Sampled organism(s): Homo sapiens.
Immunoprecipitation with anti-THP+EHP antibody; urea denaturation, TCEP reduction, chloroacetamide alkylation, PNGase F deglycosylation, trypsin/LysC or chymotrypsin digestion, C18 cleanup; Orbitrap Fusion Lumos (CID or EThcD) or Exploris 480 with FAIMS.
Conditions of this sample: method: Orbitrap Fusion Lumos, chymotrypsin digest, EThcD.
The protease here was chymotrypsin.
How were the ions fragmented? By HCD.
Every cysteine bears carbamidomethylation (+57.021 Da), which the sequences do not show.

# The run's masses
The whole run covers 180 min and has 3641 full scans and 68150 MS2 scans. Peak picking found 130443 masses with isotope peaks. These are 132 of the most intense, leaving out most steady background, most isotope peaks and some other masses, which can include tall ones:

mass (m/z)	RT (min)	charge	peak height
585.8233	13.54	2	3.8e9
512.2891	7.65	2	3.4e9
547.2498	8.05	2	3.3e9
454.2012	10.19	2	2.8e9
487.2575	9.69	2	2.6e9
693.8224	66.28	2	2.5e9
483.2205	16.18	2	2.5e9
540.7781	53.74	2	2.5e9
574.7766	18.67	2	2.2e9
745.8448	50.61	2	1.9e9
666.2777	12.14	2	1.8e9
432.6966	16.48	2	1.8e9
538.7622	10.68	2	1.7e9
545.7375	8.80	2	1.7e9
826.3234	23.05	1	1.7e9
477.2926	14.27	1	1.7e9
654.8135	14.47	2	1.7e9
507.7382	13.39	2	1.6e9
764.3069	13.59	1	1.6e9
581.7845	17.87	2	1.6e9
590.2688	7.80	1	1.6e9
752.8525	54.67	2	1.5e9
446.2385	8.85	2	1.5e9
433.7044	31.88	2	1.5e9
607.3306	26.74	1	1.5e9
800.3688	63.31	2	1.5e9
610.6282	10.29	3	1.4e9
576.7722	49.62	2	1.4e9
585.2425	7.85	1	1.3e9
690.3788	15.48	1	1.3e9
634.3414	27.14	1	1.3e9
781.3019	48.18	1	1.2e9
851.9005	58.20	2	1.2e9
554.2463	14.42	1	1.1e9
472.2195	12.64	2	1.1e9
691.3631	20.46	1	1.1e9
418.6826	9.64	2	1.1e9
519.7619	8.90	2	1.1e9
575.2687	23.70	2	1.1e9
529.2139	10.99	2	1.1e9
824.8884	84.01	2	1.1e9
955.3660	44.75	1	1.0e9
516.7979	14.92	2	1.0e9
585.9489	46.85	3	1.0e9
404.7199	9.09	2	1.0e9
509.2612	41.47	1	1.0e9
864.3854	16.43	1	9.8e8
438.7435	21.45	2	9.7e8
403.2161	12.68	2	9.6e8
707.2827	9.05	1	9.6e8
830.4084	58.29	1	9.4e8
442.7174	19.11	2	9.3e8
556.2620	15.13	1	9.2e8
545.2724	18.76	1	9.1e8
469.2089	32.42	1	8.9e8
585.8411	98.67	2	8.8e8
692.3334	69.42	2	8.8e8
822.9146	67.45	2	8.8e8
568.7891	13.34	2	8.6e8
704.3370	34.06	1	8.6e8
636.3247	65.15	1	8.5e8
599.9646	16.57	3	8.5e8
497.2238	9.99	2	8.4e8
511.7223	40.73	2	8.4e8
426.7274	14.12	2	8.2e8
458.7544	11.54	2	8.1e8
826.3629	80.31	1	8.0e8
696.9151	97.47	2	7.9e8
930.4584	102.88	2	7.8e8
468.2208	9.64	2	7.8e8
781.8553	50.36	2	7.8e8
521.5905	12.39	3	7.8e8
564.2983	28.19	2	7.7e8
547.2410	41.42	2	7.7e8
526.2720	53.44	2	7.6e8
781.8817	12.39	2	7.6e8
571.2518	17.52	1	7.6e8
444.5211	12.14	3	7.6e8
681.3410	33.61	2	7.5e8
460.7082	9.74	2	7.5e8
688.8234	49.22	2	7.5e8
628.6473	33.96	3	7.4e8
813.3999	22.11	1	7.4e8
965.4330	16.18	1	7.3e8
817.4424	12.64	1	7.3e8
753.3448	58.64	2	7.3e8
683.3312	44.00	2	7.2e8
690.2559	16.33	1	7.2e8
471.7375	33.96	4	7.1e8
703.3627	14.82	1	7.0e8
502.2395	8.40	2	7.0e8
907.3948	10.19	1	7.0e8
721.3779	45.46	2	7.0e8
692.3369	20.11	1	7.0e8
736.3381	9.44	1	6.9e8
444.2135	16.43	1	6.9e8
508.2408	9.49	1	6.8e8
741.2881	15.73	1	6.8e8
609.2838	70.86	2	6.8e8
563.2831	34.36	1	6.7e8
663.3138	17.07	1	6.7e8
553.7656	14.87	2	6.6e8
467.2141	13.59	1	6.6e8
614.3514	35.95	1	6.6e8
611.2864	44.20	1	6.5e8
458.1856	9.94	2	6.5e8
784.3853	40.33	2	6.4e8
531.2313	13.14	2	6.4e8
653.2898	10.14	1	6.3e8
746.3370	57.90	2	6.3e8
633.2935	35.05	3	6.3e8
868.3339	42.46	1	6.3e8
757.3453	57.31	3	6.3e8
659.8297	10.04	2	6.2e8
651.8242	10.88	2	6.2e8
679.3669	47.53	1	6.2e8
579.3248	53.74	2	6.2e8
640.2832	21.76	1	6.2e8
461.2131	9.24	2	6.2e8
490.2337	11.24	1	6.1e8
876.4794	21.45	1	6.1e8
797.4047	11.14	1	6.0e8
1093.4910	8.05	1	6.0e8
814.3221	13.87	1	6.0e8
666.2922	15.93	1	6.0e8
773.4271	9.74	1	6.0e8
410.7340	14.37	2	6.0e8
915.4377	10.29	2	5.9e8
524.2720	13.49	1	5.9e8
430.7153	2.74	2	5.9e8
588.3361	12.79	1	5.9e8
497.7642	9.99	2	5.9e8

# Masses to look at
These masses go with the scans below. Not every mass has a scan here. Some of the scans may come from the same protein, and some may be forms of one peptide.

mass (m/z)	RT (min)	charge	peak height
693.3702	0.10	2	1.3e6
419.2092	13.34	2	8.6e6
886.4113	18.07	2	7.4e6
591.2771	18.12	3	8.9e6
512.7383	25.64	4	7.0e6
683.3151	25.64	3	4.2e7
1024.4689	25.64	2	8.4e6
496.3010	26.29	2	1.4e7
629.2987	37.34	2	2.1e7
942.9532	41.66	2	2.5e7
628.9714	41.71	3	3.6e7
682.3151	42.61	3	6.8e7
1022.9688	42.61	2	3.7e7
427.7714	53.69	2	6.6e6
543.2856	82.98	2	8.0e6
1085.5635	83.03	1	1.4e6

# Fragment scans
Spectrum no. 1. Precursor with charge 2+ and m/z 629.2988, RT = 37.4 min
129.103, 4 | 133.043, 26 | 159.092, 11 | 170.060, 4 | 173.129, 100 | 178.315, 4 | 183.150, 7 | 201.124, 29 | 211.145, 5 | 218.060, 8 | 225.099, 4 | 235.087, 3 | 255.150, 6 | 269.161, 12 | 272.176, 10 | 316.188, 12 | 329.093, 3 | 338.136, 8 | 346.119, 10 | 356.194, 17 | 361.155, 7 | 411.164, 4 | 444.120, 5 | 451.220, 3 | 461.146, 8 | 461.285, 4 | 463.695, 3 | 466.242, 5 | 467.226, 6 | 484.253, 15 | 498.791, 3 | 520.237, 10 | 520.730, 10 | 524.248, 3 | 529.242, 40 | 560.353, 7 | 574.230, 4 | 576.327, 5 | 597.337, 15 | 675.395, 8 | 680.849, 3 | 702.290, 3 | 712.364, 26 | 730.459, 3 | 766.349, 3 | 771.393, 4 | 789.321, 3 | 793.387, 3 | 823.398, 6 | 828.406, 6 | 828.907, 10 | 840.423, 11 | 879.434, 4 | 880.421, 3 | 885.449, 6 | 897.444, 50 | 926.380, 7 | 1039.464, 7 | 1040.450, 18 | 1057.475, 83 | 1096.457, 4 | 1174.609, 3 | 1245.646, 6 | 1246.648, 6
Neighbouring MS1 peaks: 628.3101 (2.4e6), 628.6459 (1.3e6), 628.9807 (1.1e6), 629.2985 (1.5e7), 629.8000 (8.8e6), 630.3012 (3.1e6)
Peak labels:
m/z 269.161: y2
m/z 356.194: y3
m/z 484.253: y4
m/z 597.337: y5
m/z 712.364: y6
m/z 840.423: y7
m/z 897.444: y8
m/z 1057.475: y9
m/z 529.242: y9^2
m/z 201.124: b2
m/z 361.155: b3
m/z 466.242: y4-18
m/z 467.226: y4-17
m/z 823.398: y7-17
m/z 879.434: y8-18
m/z 880.421: y8-17
m/z 1039.464: y9-18
m/z 1040.450: y9-17
m/z 520.237: y9-18^2
m/z 520.730: y9-17^2
m/z 173.129: a2
m/z 218.060: CG internal
m/z 225.099: SH internal
m/z 346.119: CGQ internal
m/z 461.146: CGQD internal
m/z 133.043: imm(C(cam))
Plausible peptides:
* TVCGQDLQSHL: 99%
From: Pro-epidermal growth factor (EGF, P01133)

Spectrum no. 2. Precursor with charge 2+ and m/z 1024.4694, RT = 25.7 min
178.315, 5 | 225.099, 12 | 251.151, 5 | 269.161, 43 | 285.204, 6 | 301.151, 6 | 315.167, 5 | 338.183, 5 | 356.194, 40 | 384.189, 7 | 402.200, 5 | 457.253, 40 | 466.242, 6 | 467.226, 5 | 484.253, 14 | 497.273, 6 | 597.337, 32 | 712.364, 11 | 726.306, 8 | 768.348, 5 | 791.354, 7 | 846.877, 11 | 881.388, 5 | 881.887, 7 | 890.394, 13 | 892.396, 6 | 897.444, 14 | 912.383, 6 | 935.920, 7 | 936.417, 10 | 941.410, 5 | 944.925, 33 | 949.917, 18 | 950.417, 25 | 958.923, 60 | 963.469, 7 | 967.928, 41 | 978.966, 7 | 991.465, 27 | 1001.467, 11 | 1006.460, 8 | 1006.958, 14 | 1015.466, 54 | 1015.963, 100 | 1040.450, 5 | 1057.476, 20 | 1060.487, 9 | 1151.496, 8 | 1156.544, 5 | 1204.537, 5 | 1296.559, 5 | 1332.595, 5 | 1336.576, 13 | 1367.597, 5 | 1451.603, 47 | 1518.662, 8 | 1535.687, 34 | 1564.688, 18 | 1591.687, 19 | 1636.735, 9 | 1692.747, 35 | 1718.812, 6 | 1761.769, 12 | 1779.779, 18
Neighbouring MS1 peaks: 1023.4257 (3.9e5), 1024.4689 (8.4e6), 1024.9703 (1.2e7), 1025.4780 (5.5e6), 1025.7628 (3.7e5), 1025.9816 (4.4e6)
Compared with scan 1, the neutral mass is about 790.34 Da heavier. Recurring here: that scan's y2, y3, y4, y5, y6, y8 and y9. Shifted by that mass: that scan's b2 to 991.465 (b9 here), b3 to 1151.496 (b10 here).
Peak labels:
m/z 269.161: y2
m/z 356.194: y3
m/z 484.253: y4
m/z 597.337: y5
m/z 712.364: y6
m/z 897.444: y8
m/z 1057.476: y9
m/z 1156.544: y10
m/z 1591.687: y14
m/z 285.204: b2
m/z 457.253: b4
m/z 791.354: b7
m/z 892.396: b8
m/z 991.465: b9
m/z 1151.496: b10
m/z 1336.576: b12
m/z 1451.603: b13
m/z 726.306: b13^2
m/z 1564.688: b14
m/z 1692.747: b15
m/z 846.877: b15^2
m/z 1779.779: b16
m/z 890.394: b16^2
m/z 958.923: b17^2
m/z 251.151: y2-18
m/z 338.183: y3-18
m/z 466.242: y4-18
m/z 467.226: y4-17
m/z 1040.450: y9-17
m/z 1761.769: b16-18
m/z 881.388: b16-18^2
m/z 881.887: b16-17^2
m/z 949.917: b17-18^2
m/z 950.417: b17-17^2
m/z 963.469: a9
m/z 1015.466: precursor-18^2
m/z 1015.963: precursor-17^2
m/z 225.099: SH internal
m/z 301.151: KGN(+0.98) internal
Plausible peptides:
* RKGN(+0.98)CSSTVCGQDLQSHL: 98%
From: Pro-epidermal growth factor (EGF, P01133)

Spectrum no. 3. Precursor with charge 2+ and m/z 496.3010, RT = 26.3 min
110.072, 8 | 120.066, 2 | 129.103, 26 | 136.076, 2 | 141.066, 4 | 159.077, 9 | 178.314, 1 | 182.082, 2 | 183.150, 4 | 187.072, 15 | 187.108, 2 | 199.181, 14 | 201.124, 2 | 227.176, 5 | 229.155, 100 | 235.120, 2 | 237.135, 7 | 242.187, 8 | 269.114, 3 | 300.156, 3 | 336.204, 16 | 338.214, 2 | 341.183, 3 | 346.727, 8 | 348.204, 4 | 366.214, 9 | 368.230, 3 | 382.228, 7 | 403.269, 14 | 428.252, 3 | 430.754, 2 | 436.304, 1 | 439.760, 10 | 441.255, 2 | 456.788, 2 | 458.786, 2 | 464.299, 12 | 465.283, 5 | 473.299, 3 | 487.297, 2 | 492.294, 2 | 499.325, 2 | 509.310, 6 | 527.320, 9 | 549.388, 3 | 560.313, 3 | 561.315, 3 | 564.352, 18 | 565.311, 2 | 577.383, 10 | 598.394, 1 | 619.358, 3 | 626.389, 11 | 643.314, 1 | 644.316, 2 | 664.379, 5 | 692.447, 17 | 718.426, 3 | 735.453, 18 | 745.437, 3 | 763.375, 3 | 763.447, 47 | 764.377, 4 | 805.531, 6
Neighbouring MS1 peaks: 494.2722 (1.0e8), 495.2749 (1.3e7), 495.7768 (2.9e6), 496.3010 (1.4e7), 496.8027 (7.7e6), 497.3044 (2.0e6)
Peak labels:
m/z 229.155: y2
m/z 366.214: y3
m/z 465.283: y4
m/z 564.352: y5
m/z 692.447: y6
m/z 346.727: y6^2
m/z 805.531: y7
m/z 403.269: y7^2
m/z 187.072: b2
m/z 300.156: b3
m/z 428.252: b4
m/z 527.320: b5
m/z 626.389: b6
m/z 763.447: b7
m/z 382.228: b7^2
m/z 430.754: b8^2
m/z 348.204: y3-18
m/z 338.214: y6-17^2
m/z 458.786: y8-18^2
m/z 509.310: b5-18
m/z 745.437: b7-18
m/z 159.077: a2
m/z 499.325: a5
m/z 598.394: a6
m/z 735.453: a7
m/z 487.297: precursor-18^2
m/z 235.120: HP internal
m/z 237.135: VH internal
m/z 242.187: LK internal
m/z 336.204: VVH internal
m/z 464.299: KVVH internal
m/z 110.072: imm(H)
Plausible peptides:
* GELKVVHPL: 99%
From: Pro-epidermal growth factor (EGF, P01133)

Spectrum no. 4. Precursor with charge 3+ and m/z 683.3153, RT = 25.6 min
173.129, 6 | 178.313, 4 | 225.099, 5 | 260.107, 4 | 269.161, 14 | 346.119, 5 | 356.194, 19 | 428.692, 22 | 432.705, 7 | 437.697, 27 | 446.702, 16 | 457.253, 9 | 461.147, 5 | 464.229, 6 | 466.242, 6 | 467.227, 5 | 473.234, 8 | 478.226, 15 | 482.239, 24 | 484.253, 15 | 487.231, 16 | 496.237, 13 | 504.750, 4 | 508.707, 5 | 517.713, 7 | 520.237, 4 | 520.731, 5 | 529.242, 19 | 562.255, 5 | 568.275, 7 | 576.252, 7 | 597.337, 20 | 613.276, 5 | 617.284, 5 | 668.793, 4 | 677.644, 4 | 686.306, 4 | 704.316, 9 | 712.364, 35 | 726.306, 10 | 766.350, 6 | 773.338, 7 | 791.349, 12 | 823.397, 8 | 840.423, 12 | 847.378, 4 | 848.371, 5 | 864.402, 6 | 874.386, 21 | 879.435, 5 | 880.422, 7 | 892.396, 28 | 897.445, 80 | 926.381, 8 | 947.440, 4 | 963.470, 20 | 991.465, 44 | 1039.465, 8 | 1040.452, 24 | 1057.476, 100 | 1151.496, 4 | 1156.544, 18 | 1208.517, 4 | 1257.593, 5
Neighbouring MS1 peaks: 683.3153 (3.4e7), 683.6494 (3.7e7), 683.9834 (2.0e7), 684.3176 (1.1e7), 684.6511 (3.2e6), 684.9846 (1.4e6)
Peak labels:
m/z 269.161: y2
m/z 356.194: y3
m/z 484.253: y4
m/z 597.337: y5
m/z 712.364: y6
m/z 840.423: y7
m/z 897.445: y8
m/z 1057.476: y9
m/z 529.242: y9^2
m/z 1156.544: y10
m/z 1257.593: y11
m/z 457.253: b4
m/z 617.284: b5
m/z 704.316: b6
m/z 791.349: b7
m/z 892.396: b8
m/z 446.702: b8^2
m/z 991.465: b9
m/z 496.237: b9^2
m/z 1151.496: b10
m/z 576.252: b10^2
m/z 1208.517: b11
m/z 668.793: b12^2
m/z 726.306: b13^2
m/z 466.242: y4-18
m/z 467.227: y4-17
m/z 823.397: y7-17
m/z 879.435: y8-18
m/z 880.422: y8-17
m/z 1039.465: y9-18
m/z 1040.452: y9-17
m/z 520.237: y9-18^2
m/z 520.731: y9-17^2
m/z 686.306: b6-18
m/z 773.338: b7-18
m/z 874.386: b8-18
m/z 437.697: b8-18^2
m/z 487.231: b9-18^2
m/z 864.402: a8
m/z 963.470: a9
m/z 677.644: precursor-17^3
m/z 225.099: SH internal
m/z 260.107: VC internal
m/z 346.119: CGQ internal
m/z 461.147: CGQD internal
Plausible peptides:
* RKGN(+0.98)CSSTVCGQDLQSHL: 45%
From: Pro-epidermal growth factor (EGF, P01133), if the peptide is right

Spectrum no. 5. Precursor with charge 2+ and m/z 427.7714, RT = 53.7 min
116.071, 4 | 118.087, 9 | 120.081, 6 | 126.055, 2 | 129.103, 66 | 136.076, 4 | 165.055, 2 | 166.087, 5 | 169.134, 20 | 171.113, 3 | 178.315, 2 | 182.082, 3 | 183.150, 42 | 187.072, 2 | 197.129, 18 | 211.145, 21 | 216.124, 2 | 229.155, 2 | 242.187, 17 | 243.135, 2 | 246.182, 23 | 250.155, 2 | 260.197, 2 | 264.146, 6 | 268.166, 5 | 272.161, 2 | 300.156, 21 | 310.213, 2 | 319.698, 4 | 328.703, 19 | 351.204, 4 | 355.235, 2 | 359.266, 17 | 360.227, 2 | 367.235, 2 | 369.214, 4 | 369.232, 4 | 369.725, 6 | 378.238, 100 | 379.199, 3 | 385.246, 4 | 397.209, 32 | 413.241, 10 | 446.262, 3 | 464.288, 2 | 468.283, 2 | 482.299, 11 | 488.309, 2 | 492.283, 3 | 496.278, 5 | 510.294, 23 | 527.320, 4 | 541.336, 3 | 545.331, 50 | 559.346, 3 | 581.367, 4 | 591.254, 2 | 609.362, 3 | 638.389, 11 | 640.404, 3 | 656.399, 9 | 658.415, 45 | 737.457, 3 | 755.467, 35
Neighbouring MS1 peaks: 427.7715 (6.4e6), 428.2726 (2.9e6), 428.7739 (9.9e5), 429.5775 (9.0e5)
Peak labels:
m/z 118.087: y1
m/z 246.182: y2
m/z 359.266: y3
m/z 488.309: y4
m/z 545.331: y5
m/z 658.415: y6
m/z 755.467: y7
m/z 378.238: y7^2
m/z 197.129: b2
m/z 310.213: b3
m/z 367.235: b4
m/z 496.278: b5
m/z 609.362: b6
m/z 737.457: b7
m/z 369.232: b7^2
m/z 229.155: y2-17
m/z 527.320: y5-18
m/z 640.404: y6-18
m/z 369.725: y7-17^2
m/z 360.227: b7-18^2
m/z 169.134: a2
m/z 468.283: a5
m/z 581.367: a6
m/z 171.113: LG internal
m/z 183.150: PL-28 internal
m/z 187.072: GE internal
m/z 211.145: PL internal
m/z 242.187: LK internal
m/z 243.135: EL internal
m/z 268.166: PLG internal
m/z 300.156: LGE internal
m/z 397.209: PLGE internal
m/z 413.241: LGEL internal
m/z 510.294: PLGEL internal
m/z 638.389: PLGELK internal
Plausible peptides:
* VPLGELKV: 99%
From: Pro-epidermal growth factor (EGF, P01133)

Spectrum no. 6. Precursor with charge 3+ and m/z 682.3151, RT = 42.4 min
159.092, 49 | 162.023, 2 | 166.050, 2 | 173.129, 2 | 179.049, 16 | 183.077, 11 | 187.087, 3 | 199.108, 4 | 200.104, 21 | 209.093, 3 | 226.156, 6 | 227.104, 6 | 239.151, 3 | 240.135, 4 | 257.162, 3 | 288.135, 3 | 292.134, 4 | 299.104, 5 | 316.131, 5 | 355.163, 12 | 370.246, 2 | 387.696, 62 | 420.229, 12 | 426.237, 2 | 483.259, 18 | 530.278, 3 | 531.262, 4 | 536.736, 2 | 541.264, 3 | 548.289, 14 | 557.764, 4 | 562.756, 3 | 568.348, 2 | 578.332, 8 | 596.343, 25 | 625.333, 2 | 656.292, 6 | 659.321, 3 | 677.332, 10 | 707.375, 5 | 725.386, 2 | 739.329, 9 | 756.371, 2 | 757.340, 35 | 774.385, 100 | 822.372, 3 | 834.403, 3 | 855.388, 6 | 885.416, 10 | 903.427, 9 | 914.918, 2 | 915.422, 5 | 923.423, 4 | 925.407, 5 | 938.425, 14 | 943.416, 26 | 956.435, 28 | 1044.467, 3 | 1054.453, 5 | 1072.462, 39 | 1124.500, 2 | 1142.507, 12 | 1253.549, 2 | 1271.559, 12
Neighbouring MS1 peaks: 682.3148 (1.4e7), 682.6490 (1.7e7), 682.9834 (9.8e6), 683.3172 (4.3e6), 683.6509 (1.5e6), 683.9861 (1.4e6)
Peak labels:
m/z 179.049: y1
m/z 292.134: y2
m/z 420.229: y3
m/z 548.289: y4
m/z 677.332: y5
m/z 774.385: y6
m/z 387.696: y6^2
m/z 903.427: y7
m/z 923.423: y15^2
m/z 200.104: b2
m/z 625.333: b6
m/z 855.388: b8
m/z 956.435: b9
m/z 1142.507: b10
m/z 1271.559: b11
m/z 530.278: y4-18
m/z 531.262: y4-17
m/z 659.321: y5-18
m/z 756.371: y6-18
m/z 885.416: y7-18
m/z 914.918: y15-17^2
m/z 183.077: b2-17
m/z 240.135: b5-17^2
m/z 938.425: b9-18
m/z 1124.500: b10-18
m/z 562.756: b10-18^2
m/z 1253.549: b11-18
m/z 199.108: EP-28 internal
m/z 209.093: EP-18 internal
m/z 226.156: PK internal
m/z 227.104: EP internal
m/z 257.162: QK internal
m/z 288.135: TW internal
m/z 316.131: WE internal
m/z 355.163: PEQ internal
m/z 370.246: QKL internal
m/z 426.237: PKAE internal
m/z 483.259: PEQK internal
m/z 541.264: PKAED internal
m/z 596.343: PEQKL internal
m/z 656.292: PKAEDD internal
m/z 159.092: imm(W)
Plausible peptides:
* AQPKAEDDTWEPEQKLC: 99%
From: Pro-epidermal growth factor (EGF, P01133)

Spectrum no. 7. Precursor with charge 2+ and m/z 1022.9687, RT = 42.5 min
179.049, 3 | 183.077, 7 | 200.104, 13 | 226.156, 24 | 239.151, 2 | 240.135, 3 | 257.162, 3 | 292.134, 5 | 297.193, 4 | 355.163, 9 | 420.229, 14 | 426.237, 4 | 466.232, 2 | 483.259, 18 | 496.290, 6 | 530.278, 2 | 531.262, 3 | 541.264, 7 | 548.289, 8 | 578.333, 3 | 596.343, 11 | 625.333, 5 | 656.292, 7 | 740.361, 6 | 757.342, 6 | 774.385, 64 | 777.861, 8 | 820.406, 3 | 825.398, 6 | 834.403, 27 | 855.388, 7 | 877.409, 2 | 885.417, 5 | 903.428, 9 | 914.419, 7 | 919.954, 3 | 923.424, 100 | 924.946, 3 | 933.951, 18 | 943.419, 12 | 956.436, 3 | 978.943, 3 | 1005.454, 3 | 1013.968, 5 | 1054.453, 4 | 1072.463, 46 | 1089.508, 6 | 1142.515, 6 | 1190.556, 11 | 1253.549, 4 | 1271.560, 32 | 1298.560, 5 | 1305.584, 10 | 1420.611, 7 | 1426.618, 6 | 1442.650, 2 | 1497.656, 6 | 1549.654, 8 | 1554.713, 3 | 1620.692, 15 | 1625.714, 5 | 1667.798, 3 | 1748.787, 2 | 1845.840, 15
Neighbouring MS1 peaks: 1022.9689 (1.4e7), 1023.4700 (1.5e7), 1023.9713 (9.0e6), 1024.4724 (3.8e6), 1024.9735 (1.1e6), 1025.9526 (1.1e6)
The same neutral mass as scan 6, in a different charge state and at about the same time. Shared peaks include scan 6's b11, y1, y2, y3, y4, y6, y7 and y15^2.
Peak labels:
m/z 179.049: y1
m/z 292.134: y2
m/z 420.229: y3
m/z 548.289: y4
m/z 774.385: y6
m/z 903.428: y7
m/z 1089.508: y8
m/z 1190.556: y9
m/z 1305.584: y10
m/z 1420.611: y11
m/z 1549.654: y12
m/z 1620.692: y13
m/z 1748.787: y14
m/z 1845.840: y15
m/z 923.424: y15^2
m/z 200.104: b2
m/z 496.290: b5
m/z 625.333: b6
m/z 740.361: b7
m/z 855.388: b8
m/z 956.436: b9
m/z 1142.515: b10
m/z 1271.560: b11
m/z 1497.656: b13
m/z 1625.714: b14
m/z 877.409: b15^2
m/z 933.951: b16^2
m/z 530.278: y4-18
m/z 531.262: y4-17
m/z 885.417: y7-18
m/z 914.419: y15-18^2
m/z 978.943: y16-17^2
m/z 183.077: b2-17
m/z 1253.549: b11-18
m/z 924.946: b16-18^2
m/z 1013.968: precursor-18^2
m/z 226.156: PK internal
m/z 257.162: QK internal
m/z 297.193: PKA internal
m/z 355.163: PEQ internal
m/z 426.237: PKAE internal
m/z 483.259: PEQK internal
m/z 541.264: PKAED internal
m/z 596.343: PEQKL internal
m/z 656.292: PKAEDD internal
Plausible peptides:
* AQPKAEDDTWEPEQKLC: 99%
From: Pro-epidermal growth factor (EGF, P01133)

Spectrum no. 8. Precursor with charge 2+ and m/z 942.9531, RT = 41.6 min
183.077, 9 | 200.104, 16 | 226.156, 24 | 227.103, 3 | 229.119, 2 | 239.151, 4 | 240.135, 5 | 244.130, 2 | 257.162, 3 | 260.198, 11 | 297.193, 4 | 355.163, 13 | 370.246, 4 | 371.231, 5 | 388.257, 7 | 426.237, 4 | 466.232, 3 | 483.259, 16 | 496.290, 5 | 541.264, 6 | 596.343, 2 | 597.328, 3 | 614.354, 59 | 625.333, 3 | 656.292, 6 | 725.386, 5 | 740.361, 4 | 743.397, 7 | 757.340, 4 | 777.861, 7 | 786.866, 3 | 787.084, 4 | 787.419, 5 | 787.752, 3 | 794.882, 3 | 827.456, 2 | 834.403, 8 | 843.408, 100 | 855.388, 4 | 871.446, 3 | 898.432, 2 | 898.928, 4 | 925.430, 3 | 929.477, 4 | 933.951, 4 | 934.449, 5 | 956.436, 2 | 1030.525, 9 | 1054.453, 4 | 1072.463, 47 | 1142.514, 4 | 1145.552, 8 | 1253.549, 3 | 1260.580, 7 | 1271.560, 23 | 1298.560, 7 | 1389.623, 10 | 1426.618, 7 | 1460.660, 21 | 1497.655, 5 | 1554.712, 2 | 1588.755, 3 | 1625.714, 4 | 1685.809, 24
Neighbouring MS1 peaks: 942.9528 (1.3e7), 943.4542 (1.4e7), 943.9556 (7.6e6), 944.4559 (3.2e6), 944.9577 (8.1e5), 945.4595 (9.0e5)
Compared with scan 7, this peptide measures about 160.03 Da lighter. Recurring here: scan 7's b6, b7, b8, b9, b10, b11, b13 and b14. Moved by the same mass: scan 7's y3 to 260.198 (y2 here), y4 to 388.257 (y3 here), y6 to 614.354 (y5 here), y7 to 743.397 (y6 here), y8 to 929.477 (y7 here).
Peak labels:
m/z 260.198: y2
m/z 388.257: y3
m/z 614.354: y5
m/z 743.397: y6
m/z 929.477: y7
m/z 1030.525: y8
m/z 1145.552: y9
m/z 1260.580: y10
m/z 1389.623: y11
m/z 1460.660: y12
m/z 1588.755: y13
m/z 794.882: y13^2
m/z 1685.809: y14
m/z 843.408: y14^2
m/z 200.104: b2
m/z 496.290: b5
m/z 625.333: b6
m/z 740.361: b7
m/z 855.388: b8
m/z 956.436: b9
m/z 1142.514: b10
m/z 1271.560: b11
m/z 1497.655: b13
m/z 1625.714: b14
m/z 370.246: y3-18
m/z 371.231: y3-17
m/z 596.343: y5-18
m/z 597.328: y5-17
m/z 725.386: y6-18
m/z 834.403: y14-18^2
m/z 898.432: y15-18^2
m/z 898.928: y15-17^2
m/z 183.077: b2-17
m/z 1253.549: b11-18
m/z 933.951: precursor-18^2
m/z 934.449: precursor-17^2
m/z 226.156: PK internal
m/z 227.103: EP internal
m/z 257.162: QK internal
m/z 297.193: PKA internal
m/z 355.163: PEQ internal
m/z 426.237: PKAE internal
m/z 483.259: PEQK internal
m/z 541.264: PKAED internal
m/z 656.292: PKAEDD internal
Plausible peptides:
* AQPKAEDDTWEPEQKL: 99%
From: Pro-epidermal growth factor (EGF, P01133)

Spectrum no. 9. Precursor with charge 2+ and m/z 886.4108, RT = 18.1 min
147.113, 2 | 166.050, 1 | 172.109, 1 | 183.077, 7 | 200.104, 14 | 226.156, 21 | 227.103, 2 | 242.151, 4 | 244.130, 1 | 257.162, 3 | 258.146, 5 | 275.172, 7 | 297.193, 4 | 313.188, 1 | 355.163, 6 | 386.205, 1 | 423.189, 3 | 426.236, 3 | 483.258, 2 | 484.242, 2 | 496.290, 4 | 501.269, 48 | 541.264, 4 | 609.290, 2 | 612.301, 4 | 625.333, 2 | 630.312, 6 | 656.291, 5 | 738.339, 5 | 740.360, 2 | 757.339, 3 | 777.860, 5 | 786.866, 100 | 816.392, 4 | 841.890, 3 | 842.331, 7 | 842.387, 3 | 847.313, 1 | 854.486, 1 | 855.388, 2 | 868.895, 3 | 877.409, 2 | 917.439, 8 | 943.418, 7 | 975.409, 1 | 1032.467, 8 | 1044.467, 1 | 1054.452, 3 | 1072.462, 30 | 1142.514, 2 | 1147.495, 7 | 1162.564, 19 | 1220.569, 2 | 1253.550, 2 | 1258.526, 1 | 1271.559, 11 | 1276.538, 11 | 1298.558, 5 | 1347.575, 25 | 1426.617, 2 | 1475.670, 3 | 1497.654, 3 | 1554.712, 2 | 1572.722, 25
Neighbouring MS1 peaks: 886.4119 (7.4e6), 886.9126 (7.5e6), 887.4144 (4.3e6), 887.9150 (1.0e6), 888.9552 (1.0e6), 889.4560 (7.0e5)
Against scan 8, this peptide measures about 113.08 Da lighter. The peaks in common include that scan's b2, b5, b6, b7, b8, b10, b11 and b13. Moved by the same mass: that scan's y2 to 147.113 (y1 here), y3 to 275.172 (y2 here), y5 to 501.269 (y4 here), y6 to 630.312 (y5 here), y7 to 816.392 (y6 here).
Peak labels:
m/z 147.113: y1
m/z 275.172: y2
m/z 501.269: y4
m/z 630.312: y5
m/z 816.392: y6
m/z 917.439: y7
m/z 1032.467: y8
m/z 1147.495: y9
m/z 1276.538: y10
m/z 1347.575: y11
m/z 1475.670: y12
m/z 738.339: y12^2
m/z 1572.722: y13
m/z 786.866: y13^2
m/z 200.104: b2
m/z 496.290: b5
m/z 625.333: b6
m/z 740.360: b7
m/z 855.388: b8
m/z 1142.514: b10
m/z 1271.559: b11
m/z 1497.654: b13
m/z 257.162: y2-18
m/z 258.146: y2-17
m/z 386.205: y3-18
m/z 483.258: y4-18
m/z 484.242: y4-17
m/z 612.301: y5-18
m/z 1258.526: y10-18
m/z 1554.712: y13-18
m/z 777.860: y13-18^2
m/z 841.890: y14-18^2
m/z 842.387: y14-17^2
m/z 183.077: b2-17
m/z 1253.550: b11-18
m/z 172.109: a2
m/z 877.409: precursor-18^2
m/z 226.156: PK internal
m/z 227.103: EP internal
m/z 297.193: PKA internal
m/z 355.163: PEQ internal
m/z 426.236: PKAE internal
m/z 541.264: PKAED internal
m/z 656.291: PKAEDD internal
Plausible peptides:
* AQPKAEDDTWEPEQK: 99%
From: Pro-epidermal growth factor (EGF, P01133)

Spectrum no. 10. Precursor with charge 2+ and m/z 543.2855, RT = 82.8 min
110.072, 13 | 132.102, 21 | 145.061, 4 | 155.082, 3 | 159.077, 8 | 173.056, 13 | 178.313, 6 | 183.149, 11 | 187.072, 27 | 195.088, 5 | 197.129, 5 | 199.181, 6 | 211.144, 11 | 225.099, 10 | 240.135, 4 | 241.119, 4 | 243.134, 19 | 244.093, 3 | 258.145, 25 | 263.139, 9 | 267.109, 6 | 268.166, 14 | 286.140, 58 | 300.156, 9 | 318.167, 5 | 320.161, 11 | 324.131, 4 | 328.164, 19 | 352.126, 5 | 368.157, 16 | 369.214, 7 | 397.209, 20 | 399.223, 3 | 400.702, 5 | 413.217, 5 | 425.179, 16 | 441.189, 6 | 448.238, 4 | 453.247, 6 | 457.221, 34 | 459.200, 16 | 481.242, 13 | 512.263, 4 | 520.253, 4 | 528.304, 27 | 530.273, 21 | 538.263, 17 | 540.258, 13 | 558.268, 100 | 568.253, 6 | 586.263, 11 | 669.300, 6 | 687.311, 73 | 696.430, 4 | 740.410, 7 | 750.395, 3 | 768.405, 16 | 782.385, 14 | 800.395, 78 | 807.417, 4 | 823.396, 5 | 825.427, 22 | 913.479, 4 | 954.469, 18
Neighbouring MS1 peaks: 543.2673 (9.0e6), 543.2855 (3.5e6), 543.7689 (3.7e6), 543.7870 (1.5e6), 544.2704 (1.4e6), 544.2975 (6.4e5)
Peak labels:
m/z 132.102: y1
m/z 318.167: y3
m/z 528.304: y5
m/z 225.099: b2
m/z 459.200: b4
m/z 558.268: b5
m/z 328.164: b6^2
m/z 768.405: b7
m/z 825.427: b8
m/z 413.217: b8^2
m/z 954.469: b9
m/z 243.134: y2-18
m/z 300.156: y3-18
m/z 441.189: b4-18
m/z 540.258: b5-18
m/z 750.395: b7-18
m/z 807.417: b8-18
m/z 530.273: a5
m/z 740.410: a7
m/z 268.166: PLG internal
m/z 397.209: PLGE internal
m/z 110.072: imm(H)
Plausible peptides:
* HSSFVPLGEL: 99%
From: Pro-epidermal growth factor (EGF, P01133)
Probably co-isolated: DGLLTEHGPF (2+, m/z 543.27): b2 173.056, y2 263.139, b3 286.140, y3 320.161, b4 399.223, y4 457.221, y5 586.263, y6 687.311, y7 800.395, b8 823.396, y8 913.479

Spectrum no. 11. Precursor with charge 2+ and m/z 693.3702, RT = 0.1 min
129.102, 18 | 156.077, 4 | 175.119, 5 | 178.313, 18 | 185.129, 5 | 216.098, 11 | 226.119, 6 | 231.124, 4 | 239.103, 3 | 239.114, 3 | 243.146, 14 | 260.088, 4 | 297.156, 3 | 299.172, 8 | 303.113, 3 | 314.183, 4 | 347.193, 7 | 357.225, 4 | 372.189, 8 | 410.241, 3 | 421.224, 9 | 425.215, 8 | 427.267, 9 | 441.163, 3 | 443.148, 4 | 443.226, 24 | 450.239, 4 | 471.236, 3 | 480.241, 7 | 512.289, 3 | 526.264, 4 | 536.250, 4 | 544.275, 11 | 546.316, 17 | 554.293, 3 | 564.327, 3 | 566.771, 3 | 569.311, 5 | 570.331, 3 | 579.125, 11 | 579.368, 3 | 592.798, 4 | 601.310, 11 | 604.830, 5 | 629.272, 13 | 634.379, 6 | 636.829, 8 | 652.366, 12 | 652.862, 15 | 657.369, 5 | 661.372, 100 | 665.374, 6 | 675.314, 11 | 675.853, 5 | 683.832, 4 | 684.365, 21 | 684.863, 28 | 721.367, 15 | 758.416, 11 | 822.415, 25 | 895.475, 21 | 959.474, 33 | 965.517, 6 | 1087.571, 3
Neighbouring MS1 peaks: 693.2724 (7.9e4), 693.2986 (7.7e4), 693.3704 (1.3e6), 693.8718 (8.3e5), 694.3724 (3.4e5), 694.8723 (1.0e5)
Peak labels:
m/z 175.119: y1
m/z 421.224: y3
m/z 536.250: y4
m/z 721.367: y6
m/z 822.415: y7
m/z 959.474: y8
m/z 480.241: y8^2
m/z 1087.571: y9
m/z 601.310: y10^2
m/z 636.829: y11^2
m/z 185.129: b2
m/z 299.172: b3
m/z 427.267: b4
m/z 564.327: b5
m/z 665.374: b6
m/z 965.517: b9
m/z 357.225: y3-64
m/z 657.369: y6-64
m/z 758.416: y7-64
m/z 895.475: y8-64
m/z 471.236: y8-18^2
m/z 569.311: y10-64^2
m/z 592.798: y10-17^2
m/z 604.830: y11-64^2
m/z 410.241: b4-17
m/z 546.316: b5-18
m/z 661.372: precursor-64^2
m/z 684.365: precursor-18^2
m/z 684.863: precursor-17^2
m/z 314.183: ANK internal
Plausible peptides:
* IANKHTGKDM(+15.99)VR: 99%
From: Pro-epidermal growth factor (EGF, P01133)

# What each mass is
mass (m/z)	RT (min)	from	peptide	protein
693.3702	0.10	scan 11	IANKHTGKDM(+15.99)VR	EGF
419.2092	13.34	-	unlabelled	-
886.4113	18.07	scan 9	AQPKAEDDTWEPEQK	EGF
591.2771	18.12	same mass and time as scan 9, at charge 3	AQPKAEDDTWEPEQK	EGF
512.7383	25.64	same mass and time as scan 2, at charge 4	RKGN(+0.98)CSSTVCGQDLQSHL	EGF
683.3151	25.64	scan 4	RKGN(+0.98)CSSTVCGQDLQSHL (only a guess)	EGF, if the peptide is right
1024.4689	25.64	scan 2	RKGN(+0.98)CSSTVCGQDLQSHL	EGF
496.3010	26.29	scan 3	GELKVVHPL	EGF
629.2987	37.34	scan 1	TVCGQDLQSHL	EGF
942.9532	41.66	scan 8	AQPKAEDDTWEPEQKL	EGF
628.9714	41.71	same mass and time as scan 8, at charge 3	AQPKAEDDTWEPEQKL	EGF
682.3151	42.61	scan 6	AQPKAEDDTWEPEQKLC	EGF
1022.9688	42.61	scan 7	AQPKAEDDTWEPEQKLC	EGF
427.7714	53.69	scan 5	VPLGELKV	EGF
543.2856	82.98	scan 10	HSSFVPLGEL	EGF
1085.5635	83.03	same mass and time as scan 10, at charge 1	HSSFVPLGEL	EGF

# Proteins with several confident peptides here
- Scans 1, 2, 3, 5, 6, 7, 8, 9, 10 and 11: 9 peptides of Pro-epidermal growth factor (EGF, P01133). These scans cover residues 271-282, 286-318 and 321-338 of its 1207 residues. Scan 4 may belong here too.